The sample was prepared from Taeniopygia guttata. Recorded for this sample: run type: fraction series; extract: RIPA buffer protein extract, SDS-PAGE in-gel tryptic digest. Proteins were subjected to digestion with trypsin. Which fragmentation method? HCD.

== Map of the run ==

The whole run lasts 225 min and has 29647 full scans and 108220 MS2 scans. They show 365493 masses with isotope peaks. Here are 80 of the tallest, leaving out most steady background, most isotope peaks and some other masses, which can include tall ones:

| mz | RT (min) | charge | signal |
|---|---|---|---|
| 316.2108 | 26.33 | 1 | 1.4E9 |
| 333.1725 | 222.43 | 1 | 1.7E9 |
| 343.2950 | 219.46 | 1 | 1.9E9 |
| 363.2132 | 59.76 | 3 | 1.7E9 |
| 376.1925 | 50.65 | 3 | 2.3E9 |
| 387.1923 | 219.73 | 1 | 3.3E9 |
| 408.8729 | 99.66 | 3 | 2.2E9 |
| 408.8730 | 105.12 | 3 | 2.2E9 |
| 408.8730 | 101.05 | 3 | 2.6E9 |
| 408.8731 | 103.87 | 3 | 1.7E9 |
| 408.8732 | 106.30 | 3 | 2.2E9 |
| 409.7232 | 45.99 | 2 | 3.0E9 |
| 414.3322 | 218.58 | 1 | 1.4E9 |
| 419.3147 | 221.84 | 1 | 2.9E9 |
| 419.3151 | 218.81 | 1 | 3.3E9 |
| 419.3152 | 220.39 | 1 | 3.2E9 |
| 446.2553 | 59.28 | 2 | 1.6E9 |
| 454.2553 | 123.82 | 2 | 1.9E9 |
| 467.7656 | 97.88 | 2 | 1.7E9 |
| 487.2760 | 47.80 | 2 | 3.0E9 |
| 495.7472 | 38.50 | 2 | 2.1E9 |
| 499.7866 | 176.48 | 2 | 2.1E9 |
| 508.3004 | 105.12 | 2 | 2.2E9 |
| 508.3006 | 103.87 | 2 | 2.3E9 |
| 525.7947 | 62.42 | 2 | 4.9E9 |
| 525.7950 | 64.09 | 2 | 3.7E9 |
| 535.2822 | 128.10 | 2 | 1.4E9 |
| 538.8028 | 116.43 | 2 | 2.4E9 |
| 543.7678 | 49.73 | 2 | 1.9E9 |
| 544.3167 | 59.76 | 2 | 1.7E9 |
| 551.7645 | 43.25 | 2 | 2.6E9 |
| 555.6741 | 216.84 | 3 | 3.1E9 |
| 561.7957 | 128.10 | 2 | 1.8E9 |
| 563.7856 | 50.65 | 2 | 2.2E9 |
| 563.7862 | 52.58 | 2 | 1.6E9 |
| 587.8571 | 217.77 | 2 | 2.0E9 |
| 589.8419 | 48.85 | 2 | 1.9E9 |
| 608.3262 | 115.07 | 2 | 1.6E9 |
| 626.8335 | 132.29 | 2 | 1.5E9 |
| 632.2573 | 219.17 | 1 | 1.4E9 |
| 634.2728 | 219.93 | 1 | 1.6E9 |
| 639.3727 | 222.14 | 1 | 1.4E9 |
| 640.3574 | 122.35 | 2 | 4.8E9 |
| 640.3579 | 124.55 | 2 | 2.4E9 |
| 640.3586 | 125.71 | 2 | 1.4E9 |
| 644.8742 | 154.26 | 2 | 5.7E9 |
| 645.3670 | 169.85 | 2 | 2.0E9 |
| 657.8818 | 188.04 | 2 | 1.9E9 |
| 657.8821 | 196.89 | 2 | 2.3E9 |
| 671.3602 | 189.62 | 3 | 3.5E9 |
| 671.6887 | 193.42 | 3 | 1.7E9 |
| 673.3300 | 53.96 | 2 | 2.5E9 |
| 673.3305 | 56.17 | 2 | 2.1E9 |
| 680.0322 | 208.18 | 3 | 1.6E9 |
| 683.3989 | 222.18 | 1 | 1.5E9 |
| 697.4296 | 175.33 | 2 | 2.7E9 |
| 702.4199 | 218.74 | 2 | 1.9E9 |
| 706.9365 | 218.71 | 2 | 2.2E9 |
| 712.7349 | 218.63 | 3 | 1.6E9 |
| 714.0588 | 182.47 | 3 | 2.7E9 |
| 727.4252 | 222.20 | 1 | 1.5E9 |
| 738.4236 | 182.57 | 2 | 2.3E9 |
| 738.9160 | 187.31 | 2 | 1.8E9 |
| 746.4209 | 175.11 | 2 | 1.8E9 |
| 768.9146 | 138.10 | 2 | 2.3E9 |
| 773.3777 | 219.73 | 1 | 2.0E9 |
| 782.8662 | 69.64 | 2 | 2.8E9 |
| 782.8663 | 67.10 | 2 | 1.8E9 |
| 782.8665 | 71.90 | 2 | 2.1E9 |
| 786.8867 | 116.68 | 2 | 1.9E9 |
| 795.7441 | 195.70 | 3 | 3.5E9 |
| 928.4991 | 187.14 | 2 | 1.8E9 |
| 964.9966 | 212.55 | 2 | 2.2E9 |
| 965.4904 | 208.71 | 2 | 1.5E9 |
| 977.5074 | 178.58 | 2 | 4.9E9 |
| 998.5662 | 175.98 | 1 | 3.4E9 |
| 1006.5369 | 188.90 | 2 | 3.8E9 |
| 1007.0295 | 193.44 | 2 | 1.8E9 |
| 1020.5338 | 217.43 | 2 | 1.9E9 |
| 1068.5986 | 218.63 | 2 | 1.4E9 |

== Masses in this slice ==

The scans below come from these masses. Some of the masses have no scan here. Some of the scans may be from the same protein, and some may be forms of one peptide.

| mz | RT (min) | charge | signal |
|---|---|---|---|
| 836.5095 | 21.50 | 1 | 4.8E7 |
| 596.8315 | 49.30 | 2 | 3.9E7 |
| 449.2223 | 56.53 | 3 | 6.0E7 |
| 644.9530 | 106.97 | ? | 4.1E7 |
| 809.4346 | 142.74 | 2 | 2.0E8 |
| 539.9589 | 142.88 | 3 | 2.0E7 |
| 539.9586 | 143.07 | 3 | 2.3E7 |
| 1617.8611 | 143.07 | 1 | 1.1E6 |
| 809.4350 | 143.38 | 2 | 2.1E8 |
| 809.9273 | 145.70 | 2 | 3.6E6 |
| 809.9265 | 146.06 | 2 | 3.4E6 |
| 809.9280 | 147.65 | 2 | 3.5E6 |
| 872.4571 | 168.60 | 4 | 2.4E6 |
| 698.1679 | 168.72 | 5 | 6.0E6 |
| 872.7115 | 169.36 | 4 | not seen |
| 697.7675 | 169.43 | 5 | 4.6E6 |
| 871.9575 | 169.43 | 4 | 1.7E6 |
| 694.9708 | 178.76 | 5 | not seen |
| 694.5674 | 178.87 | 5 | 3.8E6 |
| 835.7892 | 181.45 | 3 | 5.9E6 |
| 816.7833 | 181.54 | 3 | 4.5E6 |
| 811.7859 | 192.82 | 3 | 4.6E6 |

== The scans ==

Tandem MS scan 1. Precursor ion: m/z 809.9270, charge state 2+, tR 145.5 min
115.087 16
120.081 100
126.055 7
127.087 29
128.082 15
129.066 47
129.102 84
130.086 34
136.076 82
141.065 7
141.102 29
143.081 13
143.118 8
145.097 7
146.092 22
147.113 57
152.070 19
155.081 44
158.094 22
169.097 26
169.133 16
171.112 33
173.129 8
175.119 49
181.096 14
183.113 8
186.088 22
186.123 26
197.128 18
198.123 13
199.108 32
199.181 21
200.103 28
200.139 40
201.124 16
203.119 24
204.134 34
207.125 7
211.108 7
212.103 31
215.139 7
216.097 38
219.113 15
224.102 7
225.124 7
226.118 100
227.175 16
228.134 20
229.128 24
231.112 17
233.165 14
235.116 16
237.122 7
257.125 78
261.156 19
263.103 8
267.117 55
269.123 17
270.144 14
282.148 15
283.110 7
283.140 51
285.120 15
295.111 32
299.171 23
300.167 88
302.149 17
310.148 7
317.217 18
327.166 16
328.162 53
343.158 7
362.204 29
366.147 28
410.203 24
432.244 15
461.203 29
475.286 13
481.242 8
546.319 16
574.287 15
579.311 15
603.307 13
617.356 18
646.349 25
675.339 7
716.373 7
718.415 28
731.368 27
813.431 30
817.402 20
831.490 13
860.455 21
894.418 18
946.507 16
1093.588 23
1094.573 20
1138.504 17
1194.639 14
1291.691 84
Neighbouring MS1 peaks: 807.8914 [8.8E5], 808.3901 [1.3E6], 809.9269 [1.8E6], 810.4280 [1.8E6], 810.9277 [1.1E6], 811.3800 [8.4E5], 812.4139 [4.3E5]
Assignment: GAAGAPTFN[Deamidated]ITAAITNK - 99%
Annotation: y_1 = 147.113, y_2 = 261.156, y_3 = 362.204, y_4 = 475.286, y_6 = 617.356, y_7 = 718.415, y_8 = 831.490, y_10 = 1093.588, y_11 = 1194.639, y_12 = 1291.691, y_12^2+ = 646.349, b_2 = 129.066, b_3 = 200.103, b_4 = 257.125, b_5 = 328.162, y_1-H2O = 129.102, y_1-NH3 = 130.086, b_5-H2O = 310.148, a_4 = 229.128, a_5 = 300.167, int(GAP) = 226.118, int(APT) = 270.144, int(GAPT) = 327.166, int(PTFN[Deamidated]) = 461.203, int(PTFN[Deamidated]I) = 574.287, int(PTFN[Deamidated]IT) = 675.339, immonium F = 120.081

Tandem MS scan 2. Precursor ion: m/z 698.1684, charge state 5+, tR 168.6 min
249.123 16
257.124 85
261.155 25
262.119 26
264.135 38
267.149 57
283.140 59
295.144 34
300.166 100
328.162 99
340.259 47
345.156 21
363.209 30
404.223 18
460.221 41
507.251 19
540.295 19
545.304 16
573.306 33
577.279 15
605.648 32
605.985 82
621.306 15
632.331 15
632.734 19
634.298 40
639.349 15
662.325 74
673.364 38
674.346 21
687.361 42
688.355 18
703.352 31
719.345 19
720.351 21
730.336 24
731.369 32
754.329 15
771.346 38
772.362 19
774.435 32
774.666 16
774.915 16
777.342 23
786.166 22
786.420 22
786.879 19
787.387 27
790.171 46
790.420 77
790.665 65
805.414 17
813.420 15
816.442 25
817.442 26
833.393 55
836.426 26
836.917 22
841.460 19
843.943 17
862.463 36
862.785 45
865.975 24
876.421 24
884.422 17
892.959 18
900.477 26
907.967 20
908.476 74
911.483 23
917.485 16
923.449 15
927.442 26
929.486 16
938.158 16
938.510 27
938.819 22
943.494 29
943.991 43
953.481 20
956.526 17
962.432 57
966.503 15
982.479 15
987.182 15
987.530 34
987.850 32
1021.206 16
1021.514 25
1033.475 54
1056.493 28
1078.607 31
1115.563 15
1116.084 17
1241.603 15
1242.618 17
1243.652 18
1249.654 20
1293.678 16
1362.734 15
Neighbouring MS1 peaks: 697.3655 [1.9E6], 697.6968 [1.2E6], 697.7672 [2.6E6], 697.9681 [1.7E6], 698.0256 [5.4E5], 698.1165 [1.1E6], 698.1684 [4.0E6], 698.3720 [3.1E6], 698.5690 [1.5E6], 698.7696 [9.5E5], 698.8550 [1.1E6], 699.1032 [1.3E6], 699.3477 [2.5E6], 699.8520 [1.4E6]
Assignment: GAAGAPTFNITAAITNKTIVLAM[Oxidation]GKEGVHGGC[Carbamidomethyl]VNK as its M+2 isotope - 60% or GAAGAPTFNITAAITN[Deamidated]KTIVLAM[Oxidation]GKEGVHGGC[Carbamidomethyl]VNK as its M+1 isotope - 30%
Annotation for the first candidate: y_2 = 261.155, y_5 = 577.279, y_6 = 634.298, y_7 = 771.346, y_9 = 927.442, y_10 = 1056.493, y_12 = 1241.603, y_12^2+ = 621.306, y_14^2+ = 730.336, y_15^2+ = 786.879, y_16^2+ = 836.426, y_17^2+ = 892.959, y_18^2+ = 943.494, y_25^3+ = 862.463, y_27^3+ = 938.158, y_28^3+ = 987.182, b_4 = 257.124, b_5 = 328.162, b_9 = 787.387, y_7-NH3 = 754.329, y_18-CH4SO^2+ = 911.483, a_5 = 300.166, int(PTFN) = 460.221, int(PTFNI) = 573.306, int(PTFNIT) = 674.346, y_18^2+ isotope = 943.991, y_12 isotope = 1242.618

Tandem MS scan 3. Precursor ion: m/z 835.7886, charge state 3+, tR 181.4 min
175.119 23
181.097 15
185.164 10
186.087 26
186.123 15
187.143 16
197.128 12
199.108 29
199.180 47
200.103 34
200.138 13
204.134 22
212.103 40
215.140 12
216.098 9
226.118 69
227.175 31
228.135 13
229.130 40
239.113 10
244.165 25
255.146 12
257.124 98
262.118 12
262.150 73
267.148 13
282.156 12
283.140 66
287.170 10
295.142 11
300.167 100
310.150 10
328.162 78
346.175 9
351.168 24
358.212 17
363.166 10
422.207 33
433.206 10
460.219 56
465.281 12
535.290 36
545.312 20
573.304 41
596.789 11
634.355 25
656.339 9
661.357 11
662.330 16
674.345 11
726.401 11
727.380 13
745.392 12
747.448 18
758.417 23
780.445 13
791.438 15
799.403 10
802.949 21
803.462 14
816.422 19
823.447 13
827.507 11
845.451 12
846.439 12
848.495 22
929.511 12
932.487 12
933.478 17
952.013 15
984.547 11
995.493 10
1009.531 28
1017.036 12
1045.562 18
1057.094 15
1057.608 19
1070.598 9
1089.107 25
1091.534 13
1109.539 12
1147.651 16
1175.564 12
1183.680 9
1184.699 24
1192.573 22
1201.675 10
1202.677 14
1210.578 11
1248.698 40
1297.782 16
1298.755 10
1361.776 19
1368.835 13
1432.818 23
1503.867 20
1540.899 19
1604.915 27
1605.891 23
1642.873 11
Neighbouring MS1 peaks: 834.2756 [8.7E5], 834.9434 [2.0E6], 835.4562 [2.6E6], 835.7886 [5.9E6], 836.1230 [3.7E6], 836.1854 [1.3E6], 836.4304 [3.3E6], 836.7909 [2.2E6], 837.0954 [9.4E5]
Assignment: GAAGAPTFNITAAITNK[Carboxymethyl]TIVLAM[Oxidation]GK - 35%
Annotation: y_2 = 204.134, y_3 = 351.168, y_4 = 422.207, y_5 = 535.290, y_6 = 634.355, y_7 = 747.448, y_8 = 848.495, y_15 = 1605.891, b_3 = 200.103, b_4 = 257.124, b_5 = 328.162, y_2-H2O = 186.123, y_3-CH4SO = 287.170, y_4-CH4SO = 358.212, b_4-H2O = 239.113, b_5-H2O = 310.150, a_4 = 229.130, a_5 = 300.167, int(GAP) = 226.118, int(PTF) = 346.175, int(TFN) = 363.166, int(PTFN) = 460.219, int(PTFNI) = 573.304

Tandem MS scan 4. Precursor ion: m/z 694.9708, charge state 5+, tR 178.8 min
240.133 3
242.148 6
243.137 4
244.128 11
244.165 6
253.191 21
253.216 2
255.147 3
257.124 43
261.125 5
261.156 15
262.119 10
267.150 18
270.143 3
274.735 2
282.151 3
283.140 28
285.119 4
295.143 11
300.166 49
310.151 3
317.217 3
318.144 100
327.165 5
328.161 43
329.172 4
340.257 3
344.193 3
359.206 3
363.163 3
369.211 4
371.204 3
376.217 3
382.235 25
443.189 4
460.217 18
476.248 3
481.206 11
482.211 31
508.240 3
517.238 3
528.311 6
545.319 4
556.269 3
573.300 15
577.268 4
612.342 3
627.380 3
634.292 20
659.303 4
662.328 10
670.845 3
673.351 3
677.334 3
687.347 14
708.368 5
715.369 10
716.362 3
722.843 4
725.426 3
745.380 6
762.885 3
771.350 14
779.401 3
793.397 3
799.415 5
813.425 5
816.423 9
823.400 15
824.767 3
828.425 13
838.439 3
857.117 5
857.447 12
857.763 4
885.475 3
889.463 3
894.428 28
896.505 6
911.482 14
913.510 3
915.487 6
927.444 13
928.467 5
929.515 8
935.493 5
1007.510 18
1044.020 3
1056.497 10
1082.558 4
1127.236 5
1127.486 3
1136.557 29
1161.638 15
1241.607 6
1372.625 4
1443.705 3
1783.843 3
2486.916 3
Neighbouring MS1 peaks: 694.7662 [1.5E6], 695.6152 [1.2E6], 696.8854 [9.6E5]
Assignment: GAAGAPTFNITAAITNKTIVLAMGKEGVHGGC[Carbamidomethyl]VNK as its M+2 isotope - 80%
Annotation: y_2 = 261.156, y_5 = 577.268, y_6 = 634.292, y_7 = 771.350, y_9 = 927.444, y_10 = 1056.497, y_12 = 1241.607, y_13 = 1372.625, y_14 = 1443.705, y_16^2+ = 828.425, y_18^2+ = 935.493, y_25^3+ = 857.117, b_4 = 257.124, b_5 = 328.161, y_2-NH3 = 244.128, b_5-H2O = 310.151, a_5 = 300.166, int(APT) = 270.143, int(GAPT) = 327.165, int(TNK) = 344.193, int(TFN) = 363.163, int(PTFN) = 460.217, int(TFNI) = 476.248, int(PTFNI) = 573.300, y_25^3+ isotope = 857.447

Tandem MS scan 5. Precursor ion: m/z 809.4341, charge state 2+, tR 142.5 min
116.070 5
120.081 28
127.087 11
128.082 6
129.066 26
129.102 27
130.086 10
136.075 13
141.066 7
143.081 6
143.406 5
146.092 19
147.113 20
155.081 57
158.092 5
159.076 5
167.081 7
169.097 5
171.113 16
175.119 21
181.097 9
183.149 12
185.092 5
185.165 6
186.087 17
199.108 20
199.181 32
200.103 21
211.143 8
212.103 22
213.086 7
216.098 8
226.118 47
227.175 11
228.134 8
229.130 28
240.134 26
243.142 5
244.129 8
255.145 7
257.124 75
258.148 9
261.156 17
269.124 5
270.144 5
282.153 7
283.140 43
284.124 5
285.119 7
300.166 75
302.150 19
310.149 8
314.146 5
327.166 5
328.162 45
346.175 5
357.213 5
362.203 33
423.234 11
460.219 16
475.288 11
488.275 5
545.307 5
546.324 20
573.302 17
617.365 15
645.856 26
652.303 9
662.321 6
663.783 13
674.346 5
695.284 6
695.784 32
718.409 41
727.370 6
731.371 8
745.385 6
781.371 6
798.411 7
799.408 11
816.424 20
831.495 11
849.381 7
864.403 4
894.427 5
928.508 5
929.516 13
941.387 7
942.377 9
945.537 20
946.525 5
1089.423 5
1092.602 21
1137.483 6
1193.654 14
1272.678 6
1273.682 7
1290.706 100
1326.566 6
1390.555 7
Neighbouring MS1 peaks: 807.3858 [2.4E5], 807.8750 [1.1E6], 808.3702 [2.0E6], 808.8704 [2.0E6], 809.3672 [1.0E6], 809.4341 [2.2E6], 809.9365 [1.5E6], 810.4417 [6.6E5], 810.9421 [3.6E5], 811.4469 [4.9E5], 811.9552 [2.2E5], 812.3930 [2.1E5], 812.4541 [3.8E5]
Compared with scan 1, the neutral mass is about 0.99 Da lighter. Recurring here: scan 1's b_5, y_1, y_2, y_3, y_4, y_6, y_7 and y_8. Shifted by that mass, divided by the ion's charge: scan 1's y_10 to 1092.602, y_11 to 1193.654, y_12 to 1290.706, y_12^2+ to 645.856.
Assignment: GAAGAPTFNITAAITNK - 99%
Annotation: y_1 = 147.113, y_2 = 261.156, y_3 = 362.203, y_4 = 475.288, y_5 = 546.324, y_6 = 617.365, y_7 = 718.409, y_8 = 831.495, y_9 = 945.537, y_10 = 1092.602, y_11 = 1193.654, y_12 = 1290.706, y_12^2+ = 645.856, b_2 = 129.066, b_3 = 200.103, b_4 = 257.124, b_5 = 328.162, y_1-H2O = 129.102, y_1-NH3 = 130.086, y_2-NH3 = 244.129, y_9-NH3 = 928.508, y_12-NH3 = 1273.682, b_5-H2O = 310.149, a_4 = 229.130, a_5 = 300.166, int(GAP) = 226.118, int(APT) = 270.144, int(GAPT) = 327.166, int(PTF) = 346.175, int(ITAA) = 357.213, int(PTFN) = 460.219, int(PTFNI) = 573.302, int(PTFNIT) = 674.346, immonium F = 120.081

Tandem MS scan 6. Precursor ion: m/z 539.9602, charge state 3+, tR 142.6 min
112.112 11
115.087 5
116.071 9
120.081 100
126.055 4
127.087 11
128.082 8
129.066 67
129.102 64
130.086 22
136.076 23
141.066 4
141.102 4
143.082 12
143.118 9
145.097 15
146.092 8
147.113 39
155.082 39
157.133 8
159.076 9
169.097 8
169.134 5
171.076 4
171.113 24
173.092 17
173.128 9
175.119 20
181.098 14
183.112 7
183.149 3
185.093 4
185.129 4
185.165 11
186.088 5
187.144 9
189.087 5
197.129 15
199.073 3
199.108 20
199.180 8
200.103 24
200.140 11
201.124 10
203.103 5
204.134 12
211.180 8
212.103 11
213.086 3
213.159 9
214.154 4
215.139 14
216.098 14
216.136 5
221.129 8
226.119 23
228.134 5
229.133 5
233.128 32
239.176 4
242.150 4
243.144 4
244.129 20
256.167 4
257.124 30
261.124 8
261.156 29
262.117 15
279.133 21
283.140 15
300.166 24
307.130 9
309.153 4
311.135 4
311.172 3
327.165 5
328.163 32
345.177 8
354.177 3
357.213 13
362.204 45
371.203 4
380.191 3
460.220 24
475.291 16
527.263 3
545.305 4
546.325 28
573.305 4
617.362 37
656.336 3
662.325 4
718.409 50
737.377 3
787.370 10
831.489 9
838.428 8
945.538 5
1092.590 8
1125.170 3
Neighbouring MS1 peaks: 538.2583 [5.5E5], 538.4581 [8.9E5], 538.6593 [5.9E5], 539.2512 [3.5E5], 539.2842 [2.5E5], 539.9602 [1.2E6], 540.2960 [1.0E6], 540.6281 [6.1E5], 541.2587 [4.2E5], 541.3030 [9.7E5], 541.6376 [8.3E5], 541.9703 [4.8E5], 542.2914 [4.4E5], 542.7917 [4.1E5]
Same neutral mass as scan 5, at another charge and at about the same time. Shared peaks include scan 5's y_2, y_3, y_4, y_5, y_6, y_7, y_8 and y_9.
Assignment: GAAGAPTFNITAAITNK - 99%
Annotation: y_1 = 147.113, y_2 = 261.156, y_3 = 362.204, y_4 = 475.291, y_5 = 546.325, y_6 = 617.362, y_7 = 718.409, y_8 = 831.489, y_9 = 945.538, b_2 = 129.066, b_3 = 200.103, b_4 = 257.124, b_5 = 328.163, b_9 = 787.370, y_1-H2O = 129.102, y_1-NH3 = 130.086, y_2-H2O = 243.144, y_2-NH3 = 244.129, y_3-NH3 = 345.177, y_3-NH3^2+ = 173.092, a_5 = 300.166, int(AA-CO) = 115.087, int(AP-CO) = 141.102, int(AA) = 143.082, int(AI-CO) = 157.133, int(AP) = 169.097, int(PT-CO) = 171.113, int(PT-H2O) = 181.098, int(AI) = 185.129, int(IT-CO) = 187.144, int(IT-H2O) = 197.129, int(PT) = 199.108, int(NI-CO) = 200.140, int(IT) = 215.139, int(TN) = 216.098, int(GAP) = 226.119, int(NI) = 228.134, int(AAI) = 256.167, int(FN) = 262.117, int(GAPT) = 327.165, int(ITAA) = 357.213, int(PTFN) = 460.220, int(PTFNI) = 573.305, immonium F = 120.081

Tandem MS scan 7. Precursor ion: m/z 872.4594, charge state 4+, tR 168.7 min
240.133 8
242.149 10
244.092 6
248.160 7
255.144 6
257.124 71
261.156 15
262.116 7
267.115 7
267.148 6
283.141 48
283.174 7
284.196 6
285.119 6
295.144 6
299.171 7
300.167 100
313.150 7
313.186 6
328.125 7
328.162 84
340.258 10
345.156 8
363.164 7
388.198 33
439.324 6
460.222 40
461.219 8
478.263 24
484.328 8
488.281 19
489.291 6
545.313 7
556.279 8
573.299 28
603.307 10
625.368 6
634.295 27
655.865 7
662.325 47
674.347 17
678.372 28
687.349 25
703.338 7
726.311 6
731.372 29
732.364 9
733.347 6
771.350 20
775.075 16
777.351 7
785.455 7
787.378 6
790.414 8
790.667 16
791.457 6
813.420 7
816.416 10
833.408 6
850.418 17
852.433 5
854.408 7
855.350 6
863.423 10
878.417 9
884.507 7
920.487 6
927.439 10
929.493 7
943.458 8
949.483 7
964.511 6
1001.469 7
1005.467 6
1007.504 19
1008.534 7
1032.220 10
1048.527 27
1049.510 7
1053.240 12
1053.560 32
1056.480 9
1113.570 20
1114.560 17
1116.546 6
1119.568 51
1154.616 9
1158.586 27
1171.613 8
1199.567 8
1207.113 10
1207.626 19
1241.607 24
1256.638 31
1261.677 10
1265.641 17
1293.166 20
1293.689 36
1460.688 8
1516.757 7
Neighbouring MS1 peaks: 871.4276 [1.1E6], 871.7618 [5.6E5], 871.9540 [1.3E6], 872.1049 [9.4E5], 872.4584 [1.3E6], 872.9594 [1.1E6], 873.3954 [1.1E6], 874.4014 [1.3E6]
Assignment: GAAGAPTFNITAAITNKTIVLAM[Oxidation]GKEGVHGGC[Carbamidomethyl]VNK as its M+2 isotope - 85%
Annotation: y_2 = 261.156, y_6 = 634.295, y_7 = 771.350, y_9 = 927.439, y_10 = 1056.480, y_12 = 1241.607, y_22^2+ = 1171.613, y_25^2+ = 1293.166, y_30^3+ = 1053.240, y_33^3+ = 1119.568, b_4 = 257.124, b_5 = 328.162, b_9 = 787.378, b_14 = 1256.638, b_34^3+ = 1113.570, a_5 = 300.167, int(VLA) = 284.196, int(TFN-H2O) = 345.156, int(TFN) = 363.164, int(PTFNI) = 573.299, int(PTFNIT) = 674.347

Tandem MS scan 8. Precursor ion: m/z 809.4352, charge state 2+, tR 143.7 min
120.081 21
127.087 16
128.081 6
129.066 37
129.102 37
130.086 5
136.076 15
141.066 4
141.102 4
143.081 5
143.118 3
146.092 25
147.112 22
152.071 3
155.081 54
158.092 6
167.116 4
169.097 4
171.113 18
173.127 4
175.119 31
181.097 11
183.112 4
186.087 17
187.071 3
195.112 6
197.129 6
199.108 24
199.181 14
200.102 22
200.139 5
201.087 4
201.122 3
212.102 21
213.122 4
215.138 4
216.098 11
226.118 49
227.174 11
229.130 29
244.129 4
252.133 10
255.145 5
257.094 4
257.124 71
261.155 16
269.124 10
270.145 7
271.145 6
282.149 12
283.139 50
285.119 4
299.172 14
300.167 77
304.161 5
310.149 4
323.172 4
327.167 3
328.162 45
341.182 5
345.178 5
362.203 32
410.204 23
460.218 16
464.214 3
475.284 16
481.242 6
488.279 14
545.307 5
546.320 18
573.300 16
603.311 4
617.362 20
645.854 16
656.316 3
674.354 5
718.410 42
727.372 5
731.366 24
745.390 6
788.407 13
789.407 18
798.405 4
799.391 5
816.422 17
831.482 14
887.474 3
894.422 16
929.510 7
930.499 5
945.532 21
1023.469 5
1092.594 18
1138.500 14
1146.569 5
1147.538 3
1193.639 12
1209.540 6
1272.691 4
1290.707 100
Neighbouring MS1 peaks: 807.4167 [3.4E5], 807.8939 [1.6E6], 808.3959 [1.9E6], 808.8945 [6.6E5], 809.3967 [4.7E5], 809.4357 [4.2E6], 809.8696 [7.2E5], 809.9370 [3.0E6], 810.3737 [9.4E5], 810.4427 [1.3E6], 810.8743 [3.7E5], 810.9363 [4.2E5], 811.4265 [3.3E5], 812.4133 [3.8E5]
The same precursor as scan 5. The peaks in common include that scan's y_6, y_7, y_8, y_9, y_10, y_11, y_12 and y_12^2+.
Assignment: GAAGAPTFNITAAITNK - 99%
Annotation: y_1 = 147.112, y_2 = 261.155, y_3 = 362.203, y_4 = 475.284, y_5 = 546.320, y_6 = 617.362, y_7 = 718.410, y_8 = 831.482, y_9 = 945.532, y_10 = 1092.594, y_11 = 1193.639, y_12 = 1290.707, y_12^2+ = 645.854, y_15^2+ = 745.390, b_2 = 129.066, b_3 = 200.102, b_4 = 257.124, b_5 = 328.162, y_1-H2O = 129.102, y_1-NH3 = 130.086, y_2-NH3 = 244.129, y_3-NH3 = 345.178, y_12-H2O = 1272.691, b_5-H2O = 310.149, a_4 = 229.130, a_5 = 300.167, int(GAP) = 226.118, int(APT-H2O) = 252.133, int(APT) = 270.145, int(GAPT) = 327.167, int(PTFN) = 460.218, int(PTFNI) = 573.300, immonium F = 120.081

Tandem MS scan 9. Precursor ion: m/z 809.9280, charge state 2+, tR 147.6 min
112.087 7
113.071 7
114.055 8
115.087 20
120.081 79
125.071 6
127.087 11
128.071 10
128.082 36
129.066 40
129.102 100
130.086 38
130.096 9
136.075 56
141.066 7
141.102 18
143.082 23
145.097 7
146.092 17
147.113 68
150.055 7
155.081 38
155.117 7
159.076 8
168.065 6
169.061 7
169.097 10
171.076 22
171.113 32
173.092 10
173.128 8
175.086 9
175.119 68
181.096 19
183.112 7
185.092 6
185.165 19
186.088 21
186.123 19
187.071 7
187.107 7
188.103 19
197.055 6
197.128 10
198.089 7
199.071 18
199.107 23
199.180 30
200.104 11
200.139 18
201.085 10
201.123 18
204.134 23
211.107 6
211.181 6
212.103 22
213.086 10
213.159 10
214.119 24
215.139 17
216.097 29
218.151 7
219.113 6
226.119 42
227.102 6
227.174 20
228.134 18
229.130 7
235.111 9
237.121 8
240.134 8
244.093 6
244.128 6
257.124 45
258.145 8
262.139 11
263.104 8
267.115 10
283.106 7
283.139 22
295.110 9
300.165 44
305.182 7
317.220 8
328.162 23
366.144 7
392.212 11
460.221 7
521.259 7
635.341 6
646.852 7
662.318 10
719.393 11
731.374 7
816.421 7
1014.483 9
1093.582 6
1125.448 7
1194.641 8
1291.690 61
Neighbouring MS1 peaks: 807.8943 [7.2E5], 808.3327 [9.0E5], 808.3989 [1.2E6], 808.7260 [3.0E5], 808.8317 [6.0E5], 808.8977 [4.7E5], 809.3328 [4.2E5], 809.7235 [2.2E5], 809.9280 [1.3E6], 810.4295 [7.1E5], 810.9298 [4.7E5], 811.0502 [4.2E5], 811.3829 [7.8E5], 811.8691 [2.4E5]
Same precursor as scan 1, but 2 min later. A modification may sit on another residue here, which would move the fragments between the two sites. Recurring here: that scan's b_2, b_3, b_4, b_5, y_1, y_10, y_11 and y_12.
Assignment: GAAGAPTFNITAAITN[Deamidated]K - 98%
Annotation: y_1 = 147.113, y_2 = 262.139, y_7 = 719.393, y_10 = 1093.582, y_11 = 1194.641, y_12 = 1291.690, b_2 = 129.066, b_3 = 200.104, b_4 = 257.124, b_5 = 328.162, y_1-H2O = 129.102, y_1-NH3 = 130.086, y_2-H2O = 244.128, a_4 = 229.130, a_5 = 300.165, int(GAP) = 226.119, int(PTFN) = 460.221, immonium F = 120.081

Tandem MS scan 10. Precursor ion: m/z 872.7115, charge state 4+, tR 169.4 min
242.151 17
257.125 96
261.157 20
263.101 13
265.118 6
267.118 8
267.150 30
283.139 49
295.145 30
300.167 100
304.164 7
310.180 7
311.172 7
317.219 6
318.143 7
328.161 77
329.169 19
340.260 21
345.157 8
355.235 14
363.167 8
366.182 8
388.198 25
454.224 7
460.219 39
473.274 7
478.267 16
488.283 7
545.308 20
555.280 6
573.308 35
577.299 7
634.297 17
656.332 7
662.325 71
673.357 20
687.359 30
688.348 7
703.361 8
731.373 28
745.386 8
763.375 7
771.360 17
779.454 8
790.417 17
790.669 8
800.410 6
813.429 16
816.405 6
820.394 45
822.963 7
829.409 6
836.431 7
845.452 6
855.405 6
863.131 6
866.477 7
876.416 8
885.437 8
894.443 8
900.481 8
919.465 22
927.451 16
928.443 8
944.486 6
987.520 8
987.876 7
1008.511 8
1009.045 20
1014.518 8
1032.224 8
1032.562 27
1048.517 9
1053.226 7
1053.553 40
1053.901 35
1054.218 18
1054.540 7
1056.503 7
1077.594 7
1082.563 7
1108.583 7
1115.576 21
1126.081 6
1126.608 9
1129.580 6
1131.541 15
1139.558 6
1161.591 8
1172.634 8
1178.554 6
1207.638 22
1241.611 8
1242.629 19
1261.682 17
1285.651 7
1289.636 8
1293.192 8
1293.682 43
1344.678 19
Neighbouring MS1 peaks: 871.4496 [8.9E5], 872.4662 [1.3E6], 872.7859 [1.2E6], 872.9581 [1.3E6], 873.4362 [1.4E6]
Assignment: GAAGAPTFNITAAITN[Deamidated]KTIVLAM[Oxidation]GKEGVHGGC[Carbamidomethyl]VNK as its M+2 isotope - 80% or GAAGAPTFNITAAITNKTIVLAM[Oxidation]GKEGVHGGC[Carbamidomethyl]VNK as its M+3 isotope - 10%
Annotation for the first candidate: y_2 = 261.157, y_6 = 634.297, y_7 = 771.360, y_9 = 927.451, y_10 = 1056.503, y_12 = 1241.611, y_16^2+ = 836.431, y_21^2+ = 1115.576, y_23^2+ = 1207.638, y_25^2+ = 1293.682, y_26^3+ = 900.481, y_28^3+ = 987.520, y_30^3+ = 1053.553, b_4 = 257.125, b_5 = 328.161, y_25-CH4SO^2+ = 1261.682, b_12-H2O = 1054.540, a_5 = 300.167, int(TFN-H2O) = 345.157, int(TFN) = 363.167, int(PTFN) = 460.219, int(PTFNI) = 573.308

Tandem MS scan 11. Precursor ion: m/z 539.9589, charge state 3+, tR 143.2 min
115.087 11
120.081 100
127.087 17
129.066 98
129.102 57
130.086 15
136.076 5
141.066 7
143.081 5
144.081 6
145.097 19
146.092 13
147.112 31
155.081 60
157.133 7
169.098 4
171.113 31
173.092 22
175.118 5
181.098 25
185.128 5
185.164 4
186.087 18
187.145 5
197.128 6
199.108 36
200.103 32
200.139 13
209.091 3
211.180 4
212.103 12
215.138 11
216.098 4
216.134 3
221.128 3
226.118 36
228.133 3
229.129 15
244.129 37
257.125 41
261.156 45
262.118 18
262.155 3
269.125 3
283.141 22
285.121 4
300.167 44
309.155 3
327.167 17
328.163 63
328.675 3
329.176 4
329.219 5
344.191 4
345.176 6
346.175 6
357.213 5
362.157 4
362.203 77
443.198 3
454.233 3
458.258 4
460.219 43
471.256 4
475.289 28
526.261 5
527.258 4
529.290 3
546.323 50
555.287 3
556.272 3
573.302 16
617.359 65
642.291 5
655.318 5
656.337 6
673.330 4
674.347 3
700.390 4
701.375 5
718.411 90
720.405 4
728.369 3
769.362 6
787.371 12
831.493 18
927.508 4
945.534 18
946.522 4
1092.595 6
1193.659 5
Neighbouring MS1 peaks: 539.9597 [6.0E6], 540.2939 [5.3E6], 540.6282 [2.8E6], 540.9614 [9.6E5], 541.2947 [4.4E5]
Same neutral mass as scan 8, at another charge and at about the same time. The peaks in common include scan 8's y_4, y_5, y_6, y_7, y_8, y_9, y_10 and y_11.
Assignment: GAAGAPTFNITAAITNK - 99%
Annotation: y_1 = 147.112, y_2 = 261.156, y_3 = 362.203, y_4 = 475.289, y_5 = 546.323, y_6 = 617.359, y_7 = 718.411, y_8 = 831.493, y_9 = 945.534, y_10 = 1092.595, y_11 = 1193.659, b_2 = 129.066, b_3 = 200.103, b_4 = 257.125, b_5 = 328.163, b_7 = 526.261, b_8 = 673.330, b_9 = 787.371, y_1-H2O = 129.102, y_1-NH3 = 130.086, y_2-NH3 = 244.129, y_3-H2O = 344.191, y_3-NH3 = 345.176, y_3-NH3^2+ = 173.092, y_4-NH3 = 458.258, y_5-NH3 = 529.290, y_7-H2O = 700.390, y_7-NH3 = 701.375, b_8-H2O = 655.318, b_9-H2O = 769.362, a_4 = 229.129, a_5 = 300.167, int(AA-CO) = 115.087, int(AA) = 143.081, int(AI-CO) = 157.133, int(AP) = 169.098, int(PT-CO) = 171.113, int(PT-H2O) = 181.098, int(AI) = 185.128, int(IT-CO) = 187.145, int(IT-H2O) = 197.128, int(PT) = 199.108, int(NI-CO) = 200.139, int(IT) = 215.138, int(TN) = 216.098, int(GAP) = 226.118, int(NI) = 228.133, int(FN) = 262.118, int(GAPT) = 327.167, int(PTF) = 346.175, int(ITAA) = 357.213, int(PTFN) = 460.219, int(PTFNI) = 573.302, int(PTFNIT) = 674.347, immonium F = 120.081

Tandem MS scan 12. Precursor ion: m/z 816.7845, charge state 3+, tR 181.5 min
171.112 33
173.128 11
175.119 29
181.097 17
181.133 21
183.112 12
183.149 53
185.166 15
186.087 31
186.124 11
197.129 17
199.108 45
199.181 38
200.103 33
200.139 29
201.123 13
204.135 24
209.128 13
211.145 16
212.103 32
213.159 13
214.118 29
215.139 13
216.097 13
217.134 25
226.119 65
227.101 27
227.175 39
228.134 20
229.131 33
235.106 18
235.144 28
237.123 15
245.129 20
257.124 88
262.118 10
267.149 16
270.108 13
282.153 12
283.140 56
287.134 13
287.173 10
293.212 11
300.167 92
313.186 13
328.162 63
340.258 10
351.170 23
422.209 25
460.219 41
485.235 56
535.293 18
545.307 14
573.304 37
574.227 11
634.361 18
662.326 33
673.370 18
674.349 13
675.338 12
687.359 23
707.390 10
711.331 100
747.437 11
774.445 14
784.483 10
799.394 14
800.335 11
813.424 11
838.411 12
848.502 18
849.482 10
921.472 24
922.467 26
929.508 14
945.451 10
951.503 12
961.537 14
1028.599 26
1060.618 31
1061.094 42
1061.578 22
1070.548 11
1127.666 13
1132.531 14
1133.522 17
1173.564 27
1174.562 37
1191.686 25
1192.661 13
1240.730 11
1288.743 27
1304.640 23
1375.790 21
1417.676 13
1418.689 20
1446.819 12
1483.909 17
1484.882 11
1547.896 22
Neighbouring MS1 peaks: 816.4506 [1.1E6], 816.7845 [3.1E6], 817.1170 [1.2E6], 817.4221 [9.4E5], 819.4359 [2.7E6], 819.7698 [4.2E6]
Assignment: GAAGAPTFNITAAITNKTIVLAM[Oxidation]GK as its M+1 isotope - 95%
Annotation: y_2 = 204.135, y_3 = 351.170, y_4 = 422.209, y_5 = 535.293, y_6 = 634.361, y_7 = 747.437, y_8 = 848.502, y_11 = 1191.686, y_13 = 1375.790, y_14 = 1446.819, y_15 = 1547.896, y_15^2+ = 774.445, y_18^2+ = 961.537, b_3 = 200.103, b_4 = 257.124, b_5 = 328.162, y_2-H2O = 186.124, y_3-CH4SO = 287.173, a_4 = 229.131, a_5 = 300.167

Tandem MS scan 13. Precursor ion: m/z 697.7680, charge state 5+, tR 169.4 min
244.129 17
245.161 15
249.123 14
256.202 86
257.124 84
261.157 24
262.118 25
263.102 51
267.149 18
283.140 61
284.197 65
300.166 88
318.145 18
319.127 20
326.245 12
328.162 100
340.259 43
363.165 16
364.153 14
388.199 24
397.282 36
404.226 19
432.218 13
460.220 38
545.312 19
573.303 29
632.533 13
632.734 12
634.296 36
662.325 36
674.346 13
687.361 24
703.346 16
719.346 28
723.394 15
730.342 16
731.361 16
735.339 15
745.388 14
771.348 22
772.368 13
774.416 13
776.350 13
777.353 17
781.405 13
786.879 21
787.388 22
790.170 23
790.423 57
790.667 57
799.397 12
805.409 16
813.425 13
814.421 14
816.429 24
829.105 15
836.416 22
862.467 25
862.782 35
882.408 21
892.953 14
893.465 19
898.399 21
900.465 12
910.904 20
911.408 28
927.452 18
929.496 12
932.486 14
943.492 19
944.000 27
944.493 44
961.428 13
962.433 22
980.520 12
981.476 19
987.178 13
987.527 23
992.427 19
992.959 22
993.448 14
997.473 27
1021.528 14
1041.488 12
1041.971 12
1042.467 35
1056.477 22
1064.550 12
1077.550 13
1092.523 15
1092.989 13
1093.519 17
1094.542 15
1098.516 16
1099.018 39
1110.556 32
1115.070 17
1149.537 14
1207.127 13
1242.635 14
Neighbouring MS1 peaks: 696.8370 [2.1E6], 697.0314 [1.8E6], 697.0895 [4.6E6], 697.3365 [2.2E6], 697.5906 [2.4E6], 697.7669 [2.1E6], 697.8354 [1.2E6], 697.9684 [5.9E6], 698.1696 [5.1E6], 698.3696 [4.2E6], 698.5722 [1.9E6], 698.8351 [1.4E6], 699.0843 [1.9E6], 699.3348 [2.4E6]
Against scan 6, this peptide measures about 1866.94 Da heavier. Shared peaks include scan 6's b_4, b_5, b_9 and y_2.
Assignment: GAAGAPTFNITAAITNKTIVLAM[Oxidation]GKEGVHGGC[Carbamidomethyl]VNK - 99%
Annotation: y_2 = 261.157, y_6 = 634.296, y_7 = 771.348, y_9 = 927.452, y_10 = 1056.477, y_14^2+ = 730.342, y_15^2+ = 786.879, y_16^2+ = 836.416, y_17^2+ = 892.953, y_18^2+ = 943.492, y_20^2+ = 1064.550, y_21^2+ = 1115.070, y_22^3+ = 781.405, y_23^2+ = 1207.127, y_24^2+ = 1242.635, y_25^3+ = 862.467, y_28^3+ = 987.178, b_4 = 257.124, b_5 = 328.162, b_9 = 787.388, b_10 = 900.465, y_2-NH3 = 244.129, a_5 = 300.166, int(VLA) = 284.197, int(IVL) = 326.245, int(TFN) = 363.165, int(IVLA) = 397.282, int(PTFN) = 460.220, int(PTFNI) = 573.303, int(PTFNIT) = 674.346, y_18^2+ isotope = 944.000

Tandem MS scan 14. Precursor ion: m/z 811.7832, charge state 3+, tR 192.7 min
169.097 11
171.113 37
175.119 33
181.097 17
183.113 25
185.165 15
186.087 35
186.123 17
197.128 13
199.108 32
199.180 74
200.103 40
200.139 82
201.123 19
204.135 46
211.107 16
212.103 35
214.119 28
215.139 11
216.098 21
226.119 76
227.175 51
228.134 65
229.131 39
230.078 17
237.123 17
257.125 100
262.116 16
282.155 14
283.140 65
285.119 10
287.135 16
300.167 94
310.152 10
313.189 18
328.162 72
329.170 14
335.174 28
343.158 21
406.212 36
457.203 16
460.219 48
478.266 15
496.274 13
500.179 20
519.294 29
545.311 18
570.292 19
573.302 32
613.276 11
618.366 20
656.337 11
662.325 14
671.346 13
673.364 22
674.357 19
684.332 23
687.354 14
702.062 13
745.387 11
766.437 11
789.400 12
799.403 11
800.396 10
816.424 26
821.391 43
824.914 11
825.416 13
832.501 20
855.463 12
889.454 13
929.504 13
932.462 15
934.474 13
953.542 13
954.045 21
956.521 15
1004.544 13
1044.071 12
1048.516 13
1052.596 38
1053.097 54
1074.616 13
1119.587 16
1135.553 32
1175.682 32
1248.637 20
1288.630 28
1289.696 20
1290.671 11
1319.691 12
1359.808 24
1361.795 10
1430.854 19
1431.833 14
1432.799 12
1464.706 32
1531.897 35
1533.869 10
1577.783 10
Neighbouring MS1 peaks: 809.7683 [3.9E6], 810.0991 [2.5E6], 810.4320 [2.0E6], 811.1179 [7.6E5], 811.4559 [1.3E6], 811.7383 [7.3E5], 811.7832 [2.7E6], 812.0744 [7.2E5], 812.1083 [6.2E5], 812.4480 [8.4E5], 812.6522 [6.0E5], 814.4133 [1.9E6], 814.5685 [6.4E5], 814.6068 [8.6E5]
Assignment: GAAGAPTFNITAAITNKTIVLAMGK as its M+2 isotope - 90% or GAAGAPTFN[Deamidated]ITAAITNKTIVLAMGK as its M+1 isotope - 5%
Annotation for the first candidate: y_2 = 204.135, y_3 = 335.174, y_4 = 406.212, y_5 = 519.294, y_6 = 618.366, y_8 = 832.501, y_10 = 1074.616, y_11 = 1175.682, y_13 = 1359.808, y_14 = 1430.854, y_15 = 1531.897, y_15^2+ = 766.437, y_18^2+ = 953.542, y_20^2+ = 1052.596, b_3 = 200.103, b_4 = 257.125, b_5 = 328.162, y_2-H2O = 186.123, y_20-NH3^2+ = 1044.071, b_5-H2O = 310.152, a_4 = 229.131, a_5 = 300.167, int(GAP) = 226.119, int(PTFN) = 460.219, int(PTFNI) = 573.302, y_18^2+ isotope = 954.045, y_20^2+ isotope = 1053.097

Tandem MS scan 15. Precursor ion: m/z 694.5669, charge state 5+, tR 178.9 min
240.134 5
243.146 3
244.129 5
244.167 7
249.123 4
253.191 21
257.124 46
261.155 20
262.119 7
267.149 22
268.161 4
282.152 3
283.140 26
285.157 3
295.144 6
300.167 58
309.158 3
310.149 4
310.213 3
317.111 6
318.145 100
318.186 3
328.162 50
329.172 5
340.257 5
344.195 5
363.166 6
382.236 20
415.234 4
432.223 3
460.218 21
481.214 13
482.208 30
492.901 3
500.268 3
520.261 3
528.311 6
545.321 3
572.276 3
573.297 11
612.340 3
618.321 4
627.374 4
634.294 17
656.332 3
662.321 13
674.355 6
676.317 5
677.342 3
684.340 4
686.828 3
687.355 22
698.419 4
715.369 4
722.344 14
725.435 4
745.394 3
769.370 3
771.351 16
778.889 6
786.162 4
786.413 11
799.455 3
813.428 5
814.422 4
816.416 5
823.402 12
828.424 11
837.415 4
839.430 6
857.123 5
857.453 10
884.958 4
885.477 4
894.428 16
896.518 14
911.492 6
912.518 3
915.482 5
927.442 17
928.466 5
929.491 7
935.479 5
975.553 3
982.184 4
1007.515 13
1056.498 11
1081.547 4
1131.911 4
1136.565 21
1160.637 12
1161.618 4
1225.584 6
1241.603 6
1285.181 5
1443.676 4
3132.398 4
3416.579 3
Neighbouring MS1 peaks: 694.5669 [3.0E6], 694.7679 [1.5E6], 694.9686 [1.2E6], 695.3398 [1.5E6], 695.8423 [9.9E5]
Compared with scan 13, the neutral mass is about 16.01 Da lighter. Recurring here: that scan's b_4, b_5, y_2, y_6, y_7, y_9 and y_10. Moved by the same mass, divided by the ion's charge: that scan's y_14^2+ to 722.344, y_15^2+ to 778.889, y_16^2+ to 828.424, y_17^2+ to 884.958, y_18^2+ to 935.479.
Assignment: GAAGAPTFNITAAITNKTIVLAMGKEGVHGGC[Carbamidomethyl]VNK - 90%
Annotation: y_2 = 261.155, y_4 = 520.261, y_6 = 634.294, y_7 = 771.351, y_9 = 927.442, y_10 = 1056.498, y_12 = 1241.603, y_13^2+ = 686.828, y_14 = 1443.676, y_14^2+ = 722.344, y_15^2+ = 778.889, y_16^2+ = 828.424, y_17^2+ = 884.958, y_18^2+ = 935.479, y_25^2+ = 1285.181, y_25^3+ = 857.123, b_4 = 257.124, b_5 = 328.162, y_2-H2O = 243.146, y_2-NH3 = 244.129, b_5-H2O = 310.149, b_9-H2O = 769.370, a_5 = 300.167, int(TFN) = 363.166, int(VLAM) = 415.234, int(PTFN) = 460.218, y_25^3+ isotope = 857.453

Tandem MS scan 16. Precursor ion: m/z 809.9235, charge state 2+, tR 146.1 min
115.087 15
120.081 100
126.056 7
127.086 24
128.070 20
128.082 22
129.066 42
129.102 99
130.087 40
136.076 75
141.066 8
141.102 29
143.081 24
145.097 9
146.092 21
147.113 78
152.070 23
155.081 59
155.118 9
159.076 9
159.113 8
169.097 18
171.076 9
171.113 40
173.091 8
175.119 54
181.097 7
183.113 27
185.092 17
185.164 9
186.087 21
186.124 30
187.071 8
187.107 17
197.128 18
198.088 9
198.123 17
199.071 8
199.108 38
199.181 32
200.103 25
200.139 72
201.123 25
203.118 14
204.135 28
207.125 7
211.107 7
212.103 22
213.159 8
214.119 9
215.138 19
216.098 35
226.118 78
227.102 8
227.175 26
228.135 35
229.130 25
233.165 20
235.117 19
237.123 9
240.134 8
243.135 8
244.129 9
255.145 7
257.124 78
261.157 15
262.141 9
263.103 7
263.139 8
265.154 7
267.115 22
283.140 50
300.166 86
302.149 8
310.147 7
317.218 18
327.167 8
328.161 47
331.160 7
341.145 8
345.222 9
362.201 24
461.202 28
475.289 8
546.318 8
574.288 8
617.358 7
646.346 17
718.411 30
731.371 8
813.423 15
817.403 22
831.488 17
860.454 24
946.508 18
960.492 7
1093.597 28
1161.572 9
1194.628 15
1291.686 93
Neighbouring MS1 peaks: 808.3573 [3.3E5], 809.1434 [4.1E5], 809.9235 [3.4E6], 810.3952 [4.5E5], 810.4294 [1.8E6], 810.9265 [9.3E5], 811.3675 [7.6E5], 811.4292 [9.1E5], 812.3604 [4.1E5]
The same precursor as scan 1. Recurring here: scan 1's y_4, y_6, y_7, y_8, y_10, y_11, y_12 and y_12^2+.
Assignment: GAAGAPTFN[Deamidated]ITAAITNK - 99%
Annotation: y_1 = 147.113, y_2 = 261.157, y_3 = 362.201, y_4 = 475.289, y_5 = 546.318, y_6 = 617.358, y_7 = 718.411, y_8 = 831.488, y_9 = 946.508, y_10 = 1093.597, y_11 = 1194.628, y_12 = 1291.686, y_12^2+ = 646.346, b_2 = 129.066, b_3 = 200.103, b_4 = 257.124, b_5 = 328.161, y_1-H2O = 129.102, y_1-NH3 = 130.087, y_2-NH3 = 244.129, b_5-H2O = 310.147, a_4 = 229.130, a_5 = 300.166, int(GAP) = 226.118, int(GAPT) = 327.167, int(PTFN[Deamidated]) = 461.202, int(PTFN[Deamidated]I) = 574.288, immonium F = 120.081

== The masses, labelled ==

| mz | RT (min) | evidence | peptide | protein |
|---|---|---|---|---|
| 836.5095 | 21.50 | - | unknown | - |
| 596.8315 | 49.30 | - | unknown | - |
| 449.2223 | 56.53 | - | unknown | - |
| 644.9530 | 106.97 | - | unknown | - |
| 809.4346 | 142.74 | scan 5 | GAAGAPTFNITAAITNK | PFN1 |
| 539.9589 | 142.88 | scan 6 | GAAGAPTFNITAAITNK | PFN1 |
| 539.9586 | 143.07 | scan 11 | GAAGAPTFNITAAITNK | PFN1 |
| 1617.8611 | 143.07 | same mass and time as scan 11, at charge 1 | GAAGAPTFNITAAITNK | PFN1 |
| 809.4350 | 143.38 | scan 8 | GAAGAPTFNITAAITNK | PFN1 |
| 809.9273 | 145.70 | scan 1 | GAAGAPTFN[Deamidated]ITAAITNK | PFN1 |
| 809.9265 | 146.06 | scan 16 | GAAGAPTFN[Deamidated]ITAAITNK | PFN1 |
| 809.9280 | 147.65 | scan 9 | GAAGAPTFNITAAITN[Deamidated]K | PFN1 |
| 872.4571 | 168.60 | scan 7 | GAAGAPTFNITAAITNKTIVLAM[Oxidation]GKEGVHGGC[Carbamidomethyl]VNK as its M+2 isotope | PFN1 |
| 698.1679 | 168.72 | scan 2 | GAAGAPTFNITAAITNKTIVLAM[Oxidation]GKEGVHGGC[Carbamidomethyl]VNK as its M+2 isotope (uncertain) | PFN1 |
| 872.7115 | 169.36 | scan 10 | GAAGAPTFNITAAITN[Deamidated]KTIVLAM[Oxidation]GKEGVHGGC[Carbamidomethyl]VNK as its M+2 isotope (uncertain) | PFN1 |
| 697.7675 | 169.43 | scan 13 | GAAGAPTFNITAAITNKTIVLAM[Oxidation]GKEGVHGGC[Carbamidomethyl]VNK | PFN1 |
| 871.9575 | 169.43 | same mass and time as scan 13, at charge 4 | GAAGAPTFNITAAITNKTIVLAM[Oxidation]GKEGVHGGC[Carbamidomethyl]VNK | PFN1 |
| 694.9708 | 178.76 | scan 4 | GAAGAPTFNITAAITNKTIVLAMGKEGVHGGC[Carbamidomethyl]VNK as its M+2 isotope (uncertain) | PFN1, if the peptide is right |
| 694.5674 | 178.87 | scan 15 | GAAGAPTFNITAAITNKTIVLAMGKEGVHGGC[Carbamidomethyl]VNK | PFN1 |
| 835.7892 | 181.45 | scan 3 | GAAGAPTFNITAAITNK[Carboxymethyl]TIVLAM[Oxidation]GK (only a guess) | PFN1, if the peptide is right |
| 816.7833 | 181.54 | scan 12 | GAAGAPTFNITAAITNKTIVLAM[Oxidation]GK as its M+1 isotope | PFN1 |
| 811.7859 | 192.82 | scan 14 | GAAGAPTFNITAAITNKTIVLAMGK as its M+2 isotope | PFN1 |

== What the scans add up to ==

- Scans 1, 2, 5, 6, 7, 8, 9, 10, 11, 12, 13, 14, 15 and 16: 3 peptides of Profilin (PFN1, A0A674GL26). These scans cover residues 92-126 of its 140 residues. Scans 3 and 4 may belong here too.